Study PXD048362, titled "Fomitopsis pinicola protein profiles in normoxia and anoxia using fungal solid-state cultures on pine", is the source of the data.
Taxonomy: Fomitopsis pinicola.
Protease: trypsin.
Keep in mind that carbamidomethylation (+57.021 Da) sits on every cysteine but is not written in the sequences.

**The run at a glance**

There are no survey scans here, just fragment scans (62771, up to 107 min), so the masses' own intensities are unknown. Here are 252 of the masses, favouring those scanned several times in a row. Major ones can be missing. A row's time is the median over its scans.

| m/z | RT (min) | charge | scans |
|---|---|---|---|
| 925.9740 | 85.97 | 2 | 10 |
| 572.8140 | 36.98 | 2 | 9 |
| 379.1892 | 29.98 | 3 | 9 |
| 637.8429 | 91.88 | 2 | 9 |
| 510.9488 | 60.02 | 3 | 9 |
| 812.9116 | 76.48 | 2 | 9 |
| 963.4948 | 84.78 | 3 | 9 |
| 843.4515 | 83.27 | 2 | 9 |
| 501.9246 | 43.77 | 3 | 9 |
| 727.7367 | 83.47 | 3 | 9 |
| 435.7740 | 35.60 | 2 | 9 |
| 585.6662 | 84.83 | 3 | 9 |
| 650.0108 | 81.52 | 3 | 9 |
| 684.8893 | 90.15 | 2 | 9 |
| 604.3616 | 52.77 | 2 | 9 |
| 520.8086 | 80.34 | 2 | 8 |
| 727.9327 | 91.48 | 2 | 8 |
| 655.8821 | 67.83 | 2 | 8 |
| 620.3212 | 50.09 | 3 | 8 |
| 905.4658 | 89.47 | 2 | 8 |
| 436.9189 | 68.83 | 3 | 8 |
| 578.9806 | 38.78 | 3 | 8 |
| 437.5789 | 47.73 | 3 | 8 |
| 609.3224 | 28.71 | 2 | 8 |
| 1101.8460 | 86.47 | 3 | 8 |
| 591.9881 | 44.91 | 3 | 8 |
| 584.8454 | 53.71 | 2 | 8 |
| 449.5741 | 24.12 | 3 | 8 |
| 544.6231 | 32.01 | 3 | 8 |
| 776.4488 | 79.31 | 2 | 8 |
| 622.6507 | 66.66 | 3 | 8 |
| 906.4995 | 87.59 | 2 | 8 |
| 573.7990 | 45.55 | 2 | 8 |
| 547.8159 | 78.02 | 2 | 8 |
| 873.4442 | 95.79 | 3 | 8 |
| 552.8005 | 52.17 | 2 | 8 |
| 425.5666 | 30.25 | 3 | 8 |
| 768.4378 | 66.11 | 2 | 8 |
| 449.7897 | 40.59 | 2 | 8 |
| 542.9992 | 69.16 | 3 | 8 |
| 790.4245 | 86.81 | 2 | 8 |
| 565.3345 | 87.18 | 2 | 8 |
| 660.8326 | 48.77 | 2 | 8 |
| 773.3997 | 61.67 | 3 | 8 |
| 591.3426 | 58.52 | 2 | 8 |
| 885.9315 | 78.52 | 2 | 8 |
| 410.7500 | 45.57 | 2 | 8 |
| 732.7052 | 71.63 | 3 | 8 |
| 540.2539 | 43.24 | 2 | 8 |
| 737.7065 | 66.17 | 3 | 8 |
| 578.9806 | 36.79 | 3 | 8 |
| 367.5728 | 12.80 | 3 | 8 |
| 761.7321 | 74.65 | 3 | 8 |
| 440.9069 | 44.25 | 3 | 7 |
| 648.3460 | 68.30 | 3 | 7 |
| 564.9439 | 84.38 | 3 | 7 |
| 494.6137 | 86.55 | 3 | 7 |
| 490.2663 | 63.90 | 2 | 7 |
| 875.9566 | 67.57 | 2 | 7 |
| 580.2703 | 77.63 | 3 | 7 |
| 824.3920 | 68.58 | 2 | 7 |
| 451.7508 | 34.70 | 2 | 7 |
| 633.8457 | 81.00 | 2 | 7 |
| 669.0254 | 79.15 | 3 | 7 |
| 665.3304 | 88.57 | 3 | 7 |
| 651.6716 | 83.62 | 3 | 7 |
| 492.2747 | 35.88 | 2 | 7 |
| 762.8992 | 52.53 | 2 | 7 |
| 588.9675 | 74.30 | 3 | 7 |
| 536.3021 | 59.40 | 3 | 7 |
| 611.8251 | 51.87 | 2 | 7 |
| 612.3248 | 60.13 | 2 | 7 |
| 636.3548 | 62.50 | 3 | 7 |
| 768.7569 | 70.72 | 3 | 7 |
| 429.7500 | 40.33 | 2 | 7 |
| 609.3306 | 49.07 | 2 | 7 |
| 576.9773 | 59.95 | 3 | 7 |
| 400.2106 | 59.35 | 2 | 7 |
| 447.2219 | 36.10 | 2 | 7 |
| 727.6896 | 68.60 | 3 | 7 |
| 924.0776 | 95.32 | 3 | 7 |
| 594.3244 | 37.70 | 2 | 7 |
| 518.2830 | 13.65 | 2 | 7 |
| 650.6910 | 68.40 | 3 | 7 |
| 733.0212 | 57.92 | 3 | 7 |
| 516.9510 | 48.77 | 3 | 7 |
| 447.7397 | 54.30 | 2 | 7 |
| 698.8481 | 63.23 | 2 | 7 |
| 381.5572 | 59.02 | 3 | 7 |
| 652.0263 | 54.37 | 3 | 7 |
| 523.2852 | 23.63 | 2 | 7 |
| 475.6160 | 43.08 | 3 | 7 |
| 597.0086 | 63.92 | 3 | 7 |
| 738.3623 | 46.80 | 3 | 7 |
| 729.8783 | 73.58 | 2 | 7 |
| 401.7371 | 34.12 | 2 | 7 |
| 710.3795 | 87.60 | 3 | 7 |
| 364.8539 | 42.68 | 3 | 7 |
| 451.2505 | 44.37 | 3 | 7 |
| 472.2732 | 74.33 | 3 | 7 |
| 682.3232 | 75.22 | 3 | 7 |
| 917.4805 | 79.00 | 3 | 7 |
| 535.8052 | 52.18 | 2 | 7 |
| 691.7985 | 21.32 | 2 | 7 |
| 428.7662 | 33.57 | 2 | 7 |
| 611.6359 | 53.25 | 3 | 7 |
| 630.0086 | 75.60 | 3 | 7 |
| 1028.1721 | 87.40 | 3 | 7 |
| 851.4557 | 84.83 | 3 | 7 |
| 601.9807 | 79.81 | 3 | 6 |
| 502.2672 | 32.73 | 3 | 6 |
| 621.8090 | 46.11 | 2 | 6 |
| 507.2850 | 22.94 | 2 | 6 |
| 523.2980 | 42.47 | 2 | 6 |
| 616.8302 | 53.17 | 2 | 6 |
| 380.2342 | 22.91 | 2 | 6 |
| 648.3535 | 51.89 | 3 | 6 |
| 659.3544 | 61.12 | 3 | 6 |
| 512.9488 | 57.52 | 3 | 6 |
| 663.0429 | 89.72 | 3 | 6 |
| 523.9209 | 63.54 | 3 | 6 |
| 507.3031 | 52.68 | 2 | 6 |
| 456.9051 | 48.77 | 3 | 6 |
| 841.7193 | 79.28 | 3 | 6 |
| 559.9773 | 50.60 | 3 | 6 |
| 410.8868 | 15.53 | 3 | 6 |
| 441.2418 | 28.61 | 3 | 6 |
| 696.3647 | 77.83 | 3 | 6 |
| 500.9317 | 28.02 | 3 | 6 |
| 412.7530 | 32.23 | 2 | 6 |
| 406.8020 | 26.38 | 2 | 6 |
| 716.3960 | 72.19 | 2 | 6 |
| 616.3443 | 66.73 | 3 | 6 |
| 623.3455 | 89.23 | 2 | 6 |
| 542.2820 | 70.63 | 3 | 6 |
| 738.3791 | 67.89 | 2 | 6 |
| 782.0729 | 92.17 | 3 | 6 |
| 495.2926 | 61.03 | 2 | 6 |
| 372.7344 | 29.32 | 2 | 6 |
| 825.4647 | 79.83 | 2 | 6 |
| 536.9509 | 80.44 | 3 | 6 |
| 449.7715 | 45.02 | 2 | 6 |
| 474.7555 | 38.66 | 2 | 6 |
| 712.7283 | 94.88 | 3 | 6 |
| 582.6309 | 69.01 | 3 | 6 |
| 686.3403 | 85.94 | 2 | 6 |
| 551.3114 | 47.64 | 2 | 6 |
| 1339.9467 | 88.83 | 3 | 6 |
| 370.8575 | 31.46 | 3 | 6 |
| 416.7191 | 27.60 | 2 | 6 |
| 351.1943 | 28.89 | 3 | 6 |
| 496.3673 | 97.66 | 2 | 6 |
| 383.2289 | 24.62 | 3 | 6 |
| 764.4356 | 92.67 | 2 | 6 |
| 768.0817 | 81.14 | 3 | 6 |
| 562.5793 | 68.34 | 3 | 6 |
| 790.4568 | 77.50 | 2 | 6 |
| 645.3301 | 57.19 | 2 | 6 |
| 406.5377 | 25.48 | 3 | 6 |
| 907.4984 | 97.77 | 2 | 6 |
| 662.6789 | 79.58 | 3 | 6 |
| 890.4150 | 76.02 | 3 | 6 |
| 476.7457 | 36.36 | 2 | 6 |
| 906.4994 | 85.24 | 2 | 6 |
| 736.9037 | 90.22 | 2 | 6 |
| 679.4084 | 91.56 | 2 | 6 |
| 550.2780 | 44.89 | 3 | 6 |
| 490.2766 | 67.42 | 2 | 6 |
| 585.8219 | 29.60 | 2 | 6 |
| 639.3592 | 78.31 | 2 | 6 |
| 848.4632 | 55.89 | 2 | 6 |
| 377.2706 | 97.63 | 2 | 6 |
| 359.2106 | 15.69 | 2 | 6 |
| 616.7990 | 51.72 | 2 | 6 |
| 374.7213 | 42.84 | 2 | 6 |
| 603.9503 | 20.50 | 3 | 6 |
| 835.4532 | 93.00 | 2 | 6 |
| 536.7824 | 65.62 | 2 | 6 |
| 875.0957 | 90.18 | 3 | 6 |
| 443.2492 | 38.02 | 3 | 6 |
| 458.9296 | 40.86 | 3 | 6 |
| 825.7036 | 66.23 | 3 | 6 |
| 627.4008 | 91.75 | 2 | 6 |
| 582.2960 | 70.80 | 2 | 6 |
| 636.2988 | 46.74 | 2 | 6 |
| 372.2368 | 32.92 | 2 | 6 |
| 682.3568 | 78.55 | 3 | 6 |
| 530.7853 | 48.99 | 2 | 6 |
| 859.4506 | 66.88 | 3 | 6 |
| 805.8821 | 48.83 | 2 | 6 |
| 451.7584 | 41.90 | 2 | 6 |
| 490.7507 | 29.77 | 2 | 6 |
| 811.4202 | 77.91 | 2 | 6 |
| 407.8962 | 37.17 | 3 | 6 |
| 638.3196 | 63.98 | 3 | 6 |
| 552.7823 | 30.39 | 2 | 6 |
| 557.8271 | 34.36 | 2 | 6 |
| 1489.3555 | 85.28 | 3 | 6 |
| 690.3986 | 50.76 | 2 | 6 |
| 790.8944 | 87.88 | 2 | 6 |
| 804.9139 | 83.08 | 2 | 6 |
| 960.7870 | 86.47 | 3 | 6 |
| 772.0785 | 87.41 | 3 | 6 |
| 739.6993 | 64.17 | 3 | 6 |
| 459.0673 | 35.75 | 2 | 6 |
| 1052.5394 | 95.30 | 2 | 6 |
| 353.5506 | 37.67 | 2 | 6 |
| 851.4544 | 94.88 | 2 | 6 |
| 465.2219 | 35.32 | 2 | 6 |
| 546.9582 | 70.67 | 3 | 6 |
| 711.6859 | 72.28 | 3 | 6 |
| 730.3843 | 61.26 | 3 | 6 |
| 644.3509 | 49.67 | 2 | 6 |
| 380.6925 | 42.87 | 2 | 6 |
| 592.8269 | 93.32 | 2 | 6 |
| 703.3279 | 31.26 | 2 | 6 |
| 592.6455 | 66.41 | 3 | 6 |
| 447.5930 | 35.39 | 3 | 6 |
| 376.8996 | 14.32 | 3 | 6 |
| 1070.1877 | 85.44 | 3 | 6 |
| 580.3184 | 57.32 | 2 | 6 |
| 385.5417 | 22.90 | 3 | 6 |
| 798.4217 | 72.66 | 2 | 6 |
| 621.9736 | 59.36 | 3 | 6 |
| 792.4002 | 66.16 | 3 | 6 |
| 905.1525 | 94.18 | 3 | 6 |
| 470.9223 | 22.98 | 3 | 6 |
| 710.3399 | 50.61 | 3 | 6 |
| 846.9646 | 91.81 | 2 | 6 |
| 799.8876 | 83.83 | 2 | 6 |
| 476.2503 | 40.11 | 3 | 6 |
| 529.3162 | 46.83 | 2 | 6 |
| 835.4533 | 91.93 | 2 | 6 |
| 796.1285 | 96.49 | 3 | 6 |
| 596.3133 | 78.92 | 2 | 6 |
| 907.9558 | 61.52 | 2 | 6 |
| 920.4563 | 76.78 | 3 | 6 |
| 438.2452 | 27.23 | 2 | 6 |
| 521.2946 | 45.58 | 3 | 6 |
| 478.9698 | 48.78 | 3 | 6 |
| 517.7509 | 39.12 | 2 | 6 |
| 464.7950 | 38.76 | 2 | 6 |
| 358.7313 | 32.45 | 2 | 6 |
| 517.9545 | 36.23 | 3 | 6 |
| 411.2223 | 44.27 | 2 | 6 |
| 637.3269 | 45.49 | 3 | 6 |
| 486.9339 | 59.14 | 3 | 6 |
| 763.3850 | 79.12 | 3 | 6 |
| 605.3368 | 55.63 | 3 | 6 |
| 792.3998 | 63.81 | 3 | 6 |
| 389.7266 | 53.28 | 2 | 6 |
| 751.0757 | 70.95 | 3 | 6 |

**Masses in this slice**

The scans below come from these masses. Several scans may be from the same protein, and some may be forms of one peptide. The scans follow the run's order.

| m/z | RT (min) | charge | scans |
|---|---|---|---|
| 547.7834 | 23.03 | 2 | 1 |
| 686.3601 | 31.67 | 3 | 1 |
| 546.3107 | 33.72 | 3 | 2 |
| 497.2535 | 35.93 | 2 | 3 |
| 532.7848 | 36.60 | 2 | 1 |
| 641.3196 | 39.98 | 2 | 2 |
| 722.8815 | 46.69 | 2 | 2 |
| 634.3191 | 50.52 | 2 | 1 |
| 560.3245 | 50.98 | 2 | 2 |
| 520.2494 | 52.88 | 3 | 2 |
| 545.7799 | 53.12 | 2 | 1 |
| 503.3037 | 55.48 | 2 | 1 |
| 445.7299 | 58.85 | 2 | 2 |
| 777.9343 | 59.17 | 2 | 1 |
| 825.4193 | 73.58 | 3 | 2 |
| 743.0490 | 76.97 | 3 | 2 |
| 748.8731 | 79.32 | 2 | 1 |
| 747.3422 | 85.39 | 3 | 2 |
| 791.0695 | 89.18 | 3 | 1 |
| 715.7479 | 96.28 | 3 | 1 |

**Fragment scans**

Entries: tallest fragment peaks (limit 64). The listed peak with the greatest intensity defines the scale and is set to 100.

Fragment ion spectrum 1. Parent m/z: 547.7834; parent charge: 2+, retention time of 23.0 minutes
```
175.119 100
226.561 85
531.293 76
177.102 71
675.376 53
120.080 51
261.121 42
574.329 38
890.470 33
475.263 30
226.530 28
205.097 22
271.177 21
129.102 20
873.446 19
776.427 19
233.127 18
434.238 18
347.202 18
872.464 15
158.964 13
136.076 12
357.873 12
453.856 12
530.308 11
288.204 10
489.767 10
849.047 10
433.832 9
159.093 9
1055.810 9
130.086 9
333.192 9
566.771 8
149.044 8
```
ID: GFNTTVQATR
Probability: 0.99
Explained peaks: y1 (175.119) | y3 (347.202) | y4 (475.263) | y5 (574.329) | y6 (675.376) | y7 (776.427) | y8 (890.470) | b2 (205.097) | y8-H2O (872.464) | y8-NH3 (873.446) | a2 (177.102) | immonium F (120.080)

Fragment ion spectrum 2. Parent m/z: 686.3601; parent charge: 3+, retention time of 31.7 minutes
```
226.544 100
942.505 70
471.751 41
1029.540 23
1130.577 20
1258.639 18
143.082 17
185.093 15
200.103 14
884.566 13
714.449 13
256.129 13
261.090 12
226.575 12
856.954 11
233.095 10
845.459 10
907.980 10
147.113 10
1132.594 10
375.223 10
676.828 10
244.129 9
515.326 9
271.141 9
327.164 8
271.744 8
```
ID: AATTAAQALQTSPGGGEEKLR
Probability: 0.90
Explained peaks: y8 (845.459) | y9 (942.505) | y9++ (471.751) | y10 (1029.540) | y11 (1130.577) | y12 (1258.639) | y17++ (856.954) | b2 (143.082) | b3 (244.129) | b4-H2O (327.164) | internal-SP (185.093) | internal-AQ (200.103) | internal-AAQ (271.141)

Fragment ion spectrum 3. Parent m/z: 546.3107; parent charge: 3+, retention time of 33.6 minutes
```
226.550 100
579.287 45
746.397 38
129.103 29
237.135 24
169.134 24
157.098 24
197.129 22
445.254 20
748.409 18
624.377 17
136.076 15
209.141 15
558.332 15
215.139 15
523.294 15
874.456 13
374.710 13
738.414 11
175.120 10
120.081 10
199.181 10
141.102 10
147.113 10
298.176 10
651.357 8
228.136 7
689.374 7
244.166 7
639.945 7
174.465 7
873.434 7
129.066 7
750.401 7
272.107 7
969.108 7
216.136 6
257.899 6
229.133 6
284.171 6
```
ID: GVAPVPAPVTPPAAQHK
Probability: 0.90
Explained peaks: y1 (147.113) | y2 (284.171) | y6 (651.357) | y7 (748.409) | y7++ (374.710) | y10++ (523.294) | b2 (157.098) | b3 (228.136) | a2 (129.103) | internal-PVT (298.176)
Further peaks fit a co-eluting peptide: HVVGADPSQGMLAQAR, 3+, precursor 546.28. Ions: y1 (175.120) | b2 (237.135) | y4 (445.254) | b6 (579.287) | y6 (689.374) | y7 (746.397) | y8 (874.456)

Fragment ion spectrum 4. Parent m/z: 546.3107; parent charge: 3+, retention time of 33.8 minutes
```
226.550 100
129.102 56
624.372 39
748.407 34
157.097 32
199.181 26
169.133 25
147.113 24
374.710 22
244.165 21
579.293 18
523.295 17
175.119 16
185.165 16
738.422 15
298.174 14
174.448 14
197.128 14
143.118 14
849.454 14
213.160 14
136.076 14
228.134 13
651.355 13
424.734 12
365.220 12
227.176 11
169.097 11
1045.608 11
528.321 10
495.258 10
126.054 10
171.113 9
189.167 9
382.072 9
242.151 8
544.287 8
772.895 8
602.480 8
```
The same precursor as scan 3 and at about the same time. The peaks in common include that scan's b2, b3, y1, y6, y7, y7++ and y10++.
ID: GVAPVPAPVTPPAAQHK
Probability: 0.90
Explained peaks: y1 (147.113) | y6 (651.355) | y7 (748.407) | y7++ (374.710) | y8 (849.454) | y10++ (523.295) | b2 (157.097) | b3 (228.134) | a2 (129.102) | internal-PVT (298.174) | internal-APVP (365.220)

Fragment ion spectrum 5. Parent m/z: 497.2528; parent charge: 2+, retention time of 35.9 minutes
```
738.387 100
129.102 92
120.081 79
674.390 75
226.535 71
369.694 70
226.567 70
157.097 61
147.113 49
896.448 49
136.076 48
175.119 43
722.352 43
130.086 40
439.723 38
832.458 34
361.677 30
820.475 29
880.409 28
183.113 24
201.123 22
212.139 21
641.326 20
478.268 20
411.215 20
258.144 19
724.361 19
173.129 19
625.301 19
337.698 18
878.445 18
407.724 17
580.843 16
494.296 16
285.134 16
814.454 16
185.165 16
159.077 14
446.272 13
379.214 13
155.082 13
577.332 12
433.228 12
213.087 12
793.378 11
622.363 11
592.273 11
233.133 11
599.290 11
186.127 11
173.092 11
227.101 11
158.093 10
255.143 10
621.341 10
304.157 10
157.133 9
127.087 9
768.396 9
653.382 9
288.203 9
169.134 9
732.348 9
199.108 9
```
ID: ISAPSFSER
Probability: 0.99
Explained peaks: y1 (175.119) | y2 (304.157) | y5 (625.301) | y6 (722.352) | y6++ (361.677) | y7 (793.378) | y8 (880.409) | b2 (201.123) | y1-NH3 (158.093) | b2-H2O (183.113) | a2 (173.129) | immonium F (120.081)

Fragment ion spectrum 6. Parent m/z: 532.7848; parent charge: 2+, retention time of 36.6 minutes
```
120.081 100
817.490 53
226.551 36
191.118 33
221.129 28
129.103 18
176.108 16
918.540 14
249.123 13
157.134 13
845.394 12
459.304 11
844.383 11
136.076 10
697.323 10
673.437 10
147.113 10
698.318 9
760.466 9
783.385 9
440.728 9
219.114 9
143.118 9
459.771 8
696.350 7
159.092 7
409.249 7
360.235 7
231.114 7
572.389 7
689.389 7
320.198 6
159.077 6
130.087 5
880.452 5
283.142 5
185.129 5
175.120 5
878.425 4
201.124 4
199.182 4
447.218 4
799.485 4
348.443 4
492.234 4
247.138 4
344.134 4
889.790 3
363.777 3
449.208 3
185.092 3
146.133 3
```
ID: ALPSTEFTAK
Probability: 0.90
Explained peaks: y1 (147.113) | y6 (696.350) | y7 (783.385) | y8 (880.452) | y8++ (440.728) | b2 (185.129) | y1-H2O (129.103) | y1-NH3 (130.087) | y2-NH3 (201.124) | a2 (157.134) | internal-EFTA (449.208) | immonium F (120.081)

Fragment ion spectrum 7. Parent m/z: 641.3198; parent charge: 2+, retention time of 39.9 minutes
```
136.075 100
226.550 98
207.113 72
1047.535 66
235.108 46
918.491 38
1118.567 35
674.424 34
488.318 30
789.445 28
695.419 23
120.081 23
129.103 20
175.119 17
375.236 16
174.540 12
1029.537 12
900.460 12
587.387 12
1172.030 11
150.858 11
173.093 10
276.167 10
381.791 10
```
ID: YAEEDSVLVTR
Probability: 0.99
Explained peaks: y1 (175.119) | y2 (276.167) | y3 (375.236) | y4 (488.318) | y5 (587.387) | y6 (674.424) | y7 (789.445) | y8 (918.491) | y9 (1047.535) | y10 (1118.567) | b2 (235.108) | a2 (207.113) | immonium Y (136.075)

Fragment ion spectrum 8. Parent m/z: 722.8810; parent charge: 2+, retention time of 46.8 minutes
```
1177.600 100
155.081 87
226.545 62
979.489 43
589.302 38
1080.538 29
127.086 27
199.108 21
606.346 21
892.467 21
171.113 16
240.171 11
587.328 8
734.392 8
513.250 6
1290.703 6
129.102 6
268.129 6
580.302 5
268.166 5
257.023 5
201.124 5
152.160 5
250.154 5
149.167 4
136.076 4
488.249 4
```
ID: GPIPTSGTFVNQAR
Probability: 0.99
Explained peaks: y4 (488.249) | y5 (587.328) | y6 (734.392) | y8 (892.467) | y9 (979.489) | y10 (1080.538) | y11 (1177.600) | y11++ (589.302) | y12 (1290.703) | b2 (155.081) | b3 (268.166) | y11-H2O++ (580.302) | b3-H2O (250.154) | a2 (127.086) | a3 (240.171) | internal-PT-CO (171.113) | internal-PT (199.108)

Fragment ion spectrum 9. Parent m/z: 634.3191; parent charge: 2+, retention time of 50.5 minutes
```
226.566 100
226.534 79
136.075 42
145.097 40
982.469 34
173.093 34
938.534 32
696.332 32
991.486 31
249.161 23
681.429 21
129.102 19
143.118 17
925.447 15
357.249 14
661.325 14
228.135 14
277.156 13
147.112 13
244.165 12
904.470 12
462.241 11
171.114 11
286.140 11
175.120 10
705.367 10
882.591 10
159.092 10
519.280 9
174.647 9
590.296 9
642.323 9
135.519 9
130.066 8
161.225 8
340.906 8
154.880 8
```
ID: TAIGTYAGAWEK
Probability: 0.99
Explained peaks: y1 (147.112) | y3 (462.241) | y5 (590.296) | y6 (661.325) | y8 (925.447) | y9 (982.469) | b2 (173.093) | y1-H2O (129.102) | a2 (145.097) | immonium Y (136.075) | immonium W (159.092)

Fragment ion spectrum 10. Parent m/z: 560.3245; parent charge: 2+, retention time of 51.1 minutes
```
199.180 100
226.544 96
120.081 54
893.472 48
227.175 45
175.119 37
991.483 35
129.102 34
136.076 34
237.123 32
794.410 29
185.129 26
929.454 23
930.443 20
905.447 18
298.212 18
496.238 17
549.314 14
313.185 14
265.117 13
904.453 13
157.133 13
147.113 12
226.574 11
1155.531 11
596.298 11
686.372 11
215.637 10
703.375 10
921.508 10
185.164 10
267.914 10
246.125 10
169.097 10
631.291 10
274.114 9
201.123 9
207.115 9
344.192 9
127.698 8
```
ID: unknown

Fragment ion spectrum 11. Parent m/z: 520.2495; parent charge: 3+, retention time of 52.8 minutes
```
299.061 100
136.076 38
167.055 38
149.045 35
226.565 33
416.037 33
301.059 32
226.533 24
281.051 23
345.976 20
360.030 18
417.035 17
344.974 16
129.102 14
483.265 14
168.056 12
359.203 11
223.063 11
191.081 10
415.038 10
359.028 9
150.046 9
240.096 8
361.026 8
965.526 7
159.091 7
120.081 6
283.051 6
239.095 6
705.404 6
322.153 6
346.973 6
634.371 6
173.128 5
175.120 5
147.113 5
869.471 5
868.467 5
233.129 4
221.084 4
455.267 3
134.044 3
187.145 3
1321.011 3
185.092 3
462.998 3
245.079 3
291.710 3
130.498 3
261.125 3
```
ID: YWEDPYAFKPSR
Probability: 0.99
Explained peaks: y1 (175.120) | y3 (359.203) | y5 (634.371) | y6 (705.404) | y7 (868.467) | y8 (965.526) | y8++ (483.265) | a2 (322.153) | immonium F (120.081) | immonium Y (136.076) | immonium W (159.091) | y7 iso1 (869.471)

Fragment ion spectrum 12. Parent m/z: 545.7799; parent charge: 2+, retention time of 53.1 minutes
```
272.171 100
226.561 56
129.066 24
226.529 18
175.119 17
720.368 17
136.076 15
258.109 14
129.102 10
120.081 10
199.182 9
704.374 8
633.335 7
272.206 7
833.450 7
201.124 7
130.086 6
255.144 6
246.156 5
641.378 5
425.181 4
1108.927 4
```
ID: GAELSFVDPR
Probability: 0.99
Explained peaks: y1 (175.119) | y2 (272.171) | y5 (633.335) | y6 (720.368) | y7 (833.450) | b2 (129.066) | b3 (258.109) | y2-NH3 (255.144) | internal-LS (201.124) | immonium F (120.081)

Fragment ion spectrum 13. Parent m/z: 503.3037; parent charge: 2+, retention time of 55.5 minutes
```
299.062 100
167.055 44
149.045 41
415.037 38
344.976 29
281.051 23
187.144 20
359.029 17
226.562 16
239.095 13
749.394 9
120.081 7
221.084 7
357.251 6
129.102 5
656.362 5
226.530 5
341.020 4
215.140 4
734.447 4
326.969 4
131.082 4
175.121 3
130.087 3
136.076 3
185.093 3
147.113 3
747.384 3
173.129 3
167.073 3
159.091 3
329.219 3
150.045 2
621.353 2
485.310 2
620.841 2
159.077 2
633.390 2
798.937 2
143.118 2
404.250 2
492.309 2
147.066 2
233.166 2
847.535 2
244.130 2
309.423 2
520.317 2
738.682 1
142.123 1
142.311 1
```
ID: SAITLYPIK
Probability: 0.90
Explained peaks: y1 (147.113) | y3 (357.251) | y4 (520.317) | y5 (633.390) | y6 (734.447) | y7 (847.535) | b2 (159.077) | y1-H2O (129.102) | y1-NH3 (130.087) | a2 (131.082) | immonium Y (136.076)

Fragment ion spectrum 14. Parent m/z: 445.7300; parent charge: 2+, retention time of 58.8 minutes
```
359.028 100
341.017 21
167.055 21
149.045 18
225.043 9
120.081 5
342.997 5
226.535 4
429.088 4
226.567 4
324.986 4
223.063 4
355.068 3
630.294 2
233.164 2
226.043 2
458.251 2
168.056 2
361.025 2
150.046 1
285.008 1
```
ID: FLGDWPR
Probability: 0.90
Explained peaks: y3 (458.251) | y5 (630.294) | a2 (233.164) | immonium F (120.081)

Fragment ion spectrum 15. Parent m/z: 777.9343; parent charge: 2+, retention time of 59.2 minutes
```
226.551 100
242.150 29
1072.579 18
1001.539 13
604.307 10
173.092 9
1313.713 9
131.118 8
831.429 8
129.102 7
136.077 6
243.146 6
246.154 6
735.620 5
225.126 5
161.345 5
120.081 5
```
ID: LQAGLAGLNLGQSANK
Probability: 0.75
Could also be: LQAGLAGLNIGQSANK, 0.15
Explained peaks (first sequence): y6 (604.307) | y8 (831.429) | y10 (1001.539) | y11 (1072.579) | y14 (1313.713) | b2 (242.150) | y1-H2O (129.102) | y2-H2O (243.146) | b2-NH3 (225.126)

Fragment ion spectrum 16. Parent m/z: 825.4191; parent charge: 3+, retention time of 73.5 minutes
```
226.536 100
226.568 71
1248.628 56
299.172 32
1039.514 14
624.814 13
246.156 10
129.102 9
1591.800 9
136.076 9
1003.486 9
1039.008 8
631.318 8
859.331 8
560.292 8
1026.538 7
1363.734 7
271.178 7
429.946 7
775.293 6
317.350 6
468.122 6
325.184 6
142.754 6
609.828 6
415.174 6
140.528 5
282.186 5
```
ID: IGQVAADDITELPQEYKDLEAR
Probability: 0.90
Explained peaks: y2 (246.156) | y10 (1248.628) | y10++ (624.814) | y13 (1591.800) | y17++ (1003.486) | y18++ (1039.008) | b3 (299.172) | a3 (271.178) | immonium Y (136.076) | y18++ iso1 (1039.514)

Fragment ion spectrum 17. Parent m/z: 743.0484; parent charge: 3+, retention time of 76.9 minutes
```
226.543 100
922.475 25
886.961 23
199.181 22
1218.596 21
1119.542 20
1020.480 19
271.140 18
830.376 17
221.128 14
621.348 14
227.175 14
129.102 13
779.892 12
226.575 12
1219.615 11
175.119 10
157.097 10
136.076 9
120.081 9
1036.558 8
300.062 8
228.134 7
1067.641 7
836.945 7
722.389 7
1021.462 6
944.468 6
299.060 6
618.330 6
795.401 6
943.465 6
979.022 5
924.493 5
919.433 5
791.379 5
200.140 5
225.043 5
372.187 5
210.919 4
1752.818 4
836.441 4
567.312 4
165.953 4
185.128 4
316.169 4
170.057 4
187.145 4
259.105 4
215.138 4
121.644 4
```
ID: ILTFYGSNIVVTEGDEWKR
Probability: 0.90
Explained peaks: y1 (175.119) | y4 (618.330) | y7 (919.433) | y8 (1020.480) | y9 (1119.542) | y10 (1218.596) | y14++ (795.401) | b2 (227.175) | a2 (199.181) | internal-GSN (259.105) | internal-GSNI (372.187) | immonium F (120.081) | immonium Y (136.076)

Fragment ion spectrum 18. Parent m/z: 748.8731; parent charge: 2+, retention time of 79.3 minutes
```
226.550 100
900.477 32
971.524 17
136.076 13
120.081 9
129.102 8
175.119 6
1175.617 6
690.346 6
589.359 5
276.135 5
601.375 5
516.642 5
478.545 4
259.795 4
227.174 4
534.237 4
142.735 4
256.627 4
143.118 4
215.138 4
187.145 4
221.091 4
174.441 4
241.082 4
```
ID: YGTGFAPLDEALSR
Probability: 0.90
Explained peaks: y1 (175.119) | y6 (690.346) | y8 (900.477) | y9 (971.524) | y11 (1175.617) | b2 (221.091) | internal-GFA (276.135) | immonium F (120.081) | immonium Y (136.076)

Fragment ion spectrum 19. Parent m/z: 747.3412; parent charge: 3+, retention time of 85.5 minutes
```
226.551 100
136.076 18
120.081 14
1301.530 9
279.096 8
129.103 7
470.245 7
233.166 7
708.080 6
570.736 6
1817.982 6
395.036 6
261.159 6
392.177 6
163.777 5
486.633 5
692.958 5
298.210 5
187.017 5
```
ID: YDLFSSLLGANEDETDGHTR
Probability: 0.60
Explained peaks: y4 (470.245) | y12 (1301.530) | b2 (279.096) | b3 (392.177) | immonium F (120.081) | immonium Y (136.076)

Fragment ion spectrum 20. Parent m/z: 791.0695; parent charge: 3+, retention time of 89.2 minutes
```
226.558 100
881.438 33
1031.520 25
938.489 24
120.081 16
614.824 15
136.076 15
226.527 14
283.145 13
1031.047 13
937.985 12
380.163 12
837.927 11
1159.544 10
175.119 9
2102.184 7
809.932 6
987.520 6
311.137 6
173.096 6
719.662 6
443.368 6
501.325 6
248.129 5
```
ID: FYSVISGFIEPGESLEDAVRR
Probability: 0.90
Explained peaks: y1 (175.119) | y4 (501.325) | y11++ (614.824) | y15++ (837.927) | y16++ (881.438) | y17++ (937.985) | y18++ (987.520) | y19++ (1031.047) | b2 (311.137) | b3-H2O (380.163) | a2 (283.145) | immonium F (120.081) | immonium Y (136.076) | y17++ iso1 (938.489)

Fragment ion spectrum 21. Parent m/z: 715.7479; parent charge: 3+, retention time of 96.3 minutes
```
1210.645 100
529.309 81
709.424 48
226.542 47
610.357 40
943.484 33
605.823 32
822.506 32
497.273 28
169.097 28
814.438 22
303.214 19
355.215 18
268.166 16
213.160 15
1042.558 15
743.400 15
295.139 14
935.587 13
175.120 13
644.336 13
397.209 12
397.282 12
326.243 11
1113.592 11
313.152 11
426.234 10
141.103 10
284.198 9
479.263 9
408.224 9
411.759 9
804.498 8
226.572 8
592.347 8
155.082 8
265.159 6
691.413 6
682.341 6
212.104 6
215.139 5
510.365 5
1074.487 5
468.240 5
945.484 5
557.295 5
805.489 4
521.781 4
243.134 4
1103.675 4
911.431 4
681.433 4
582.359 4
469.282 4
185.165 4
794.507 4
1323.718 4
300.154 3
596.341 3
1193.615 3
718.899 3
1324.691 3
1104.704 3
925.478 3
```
ID: NPTIAILVAIMMLAFVRNR via the M+2 peak
Probability: 0.90
Explained peaks: y1 (175.120) | b2 (212.104) | b3 (313.152) | b4 (426.234) | b5 (497.273) | b6 (610.357) | b8 (822.506) | b3-H2O (295.139) | b4-H2O (408.224) | b5-H2O (479.263) | b6-H2O (592.347) | b8-H2O (804.498) | b8-NH3 (805.489) | a5 (469.282) | a6 (582.359) | internal-LVA (284.198) | internal-ILV (326.243) | internal-AILV (397.282)

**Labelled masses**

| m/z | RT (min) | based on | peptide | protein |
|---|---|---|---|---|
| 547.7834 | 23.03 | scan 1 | GFNTTVQATR | BAR domain-containing protein (S8EXK5) |
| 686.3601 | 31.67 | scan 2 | AATTAAQALQTSPGGGEEKLR | BAR domain-containing protein (S8EXK5) |
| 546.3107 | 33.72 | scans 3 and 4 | GVAPVPAPVTPPAAQHK | BAR domain-containing protein (S8EXK5) |
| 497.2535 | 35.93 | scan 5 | ISAPSFSER | Cytochrome P450 (S8FAZ6) |
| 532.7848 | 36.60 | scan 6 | ALPSTEFTAK | NAD(+) diphosphatase (S8ENW1) |
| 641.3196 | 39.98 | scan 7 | YAEEDSVLVTR | Cytochrome P450 (S8FAZ6) |
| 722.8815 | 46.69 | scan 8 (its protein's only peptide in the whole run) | GPIPTSGTFVNQAR | Putative multifunctional beta-oxidation protein (A0A165TAK3) (rests on one peptide) |
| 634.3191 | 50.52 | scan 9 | TAIGTYAGAWEK | BAR domain-containing protein (S8EXK5) |
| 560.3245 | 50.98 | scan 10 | unknown | - |
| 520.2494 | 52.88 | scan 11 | YWEDPYAFKPSR | Cytochrome P450 (S8FAZ6) |
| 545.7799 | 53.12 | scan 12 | GAELSFVDPR | NAD(+) diphosphatase (S8ENW1) |
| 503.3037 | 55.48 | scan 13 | SAITLYPIK | Cytochrome P450 (S8FAZ6) |
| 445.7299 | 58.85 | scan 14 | FLGDWPR | Cytochrome P450 (S8FAZ6) |
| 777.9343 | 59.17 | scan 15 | LQAGLAGLNLGQSANK (I or L uncertain) | BAR domain-containing protein (S8EXK5) |
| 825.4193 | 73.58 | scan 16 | IGQVAADDITELPQEYKDLEAR | BAR domain-containing protein (S8EXK5) |
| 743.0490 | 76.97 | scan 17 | ILTFYGSNIVVTEGDEWKR | Cytochrome P450 (S8FAZ6) |
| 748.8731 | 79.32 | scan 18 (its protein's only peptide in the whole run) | YGTGFAPLDEALSR | Imidazoleglycerol-phosphate dehydratase (A0A165PGE6) (rests on one peptide) |
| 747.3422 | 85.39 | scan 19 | YDLFSSLLGANEDETDGHTR (uncertain) | Cytochrome P450 (S8FAZ6), if the peptide is right |
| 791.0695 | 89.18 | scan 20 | FYSVISGFIEPGESLEDAVRR | NAD(+) diphosphatase (S8ENW1) |
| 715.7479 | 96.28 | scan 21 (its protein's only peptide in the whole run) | NPTIAILVAIMMLAFVRNR via the M+2 peak | Uncharacterized protein (A0A165MAE3) (rests on one peptide) |

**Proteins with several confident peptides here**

- Scans 1, 2, 3, 4, 9, 15 and 16: 6 peptides of BAR domain-containing protein (FOMPIDRAFT_1026260, S8EXK5, Fomitopsis schrenkii). These scans cover residues 7-22, 26-35, 38-59, 113-129 and 138-170 of its 310 residues.
- Scans 5, 7, 11, 13, 14 and 17: 6 peptides of Cytochrome P450 (FOMPIDRAFT_149332, S8FAZ6, Fomitopsis schrenkii). These scans cover residues 97-115, 119-127, 363-373, 403-421 and 482-490 of its 498 residues. Scan 19 may belong here too.
- Scans 6, 12 and 20: 3 peptides of NAD(+) diphosphatase (FOMPIDRAFT_1034793, S8ENW1, Fomitopsis schrenkii). These scans cover residues 146-155, 198-207 and 313-333 of its 443 residues.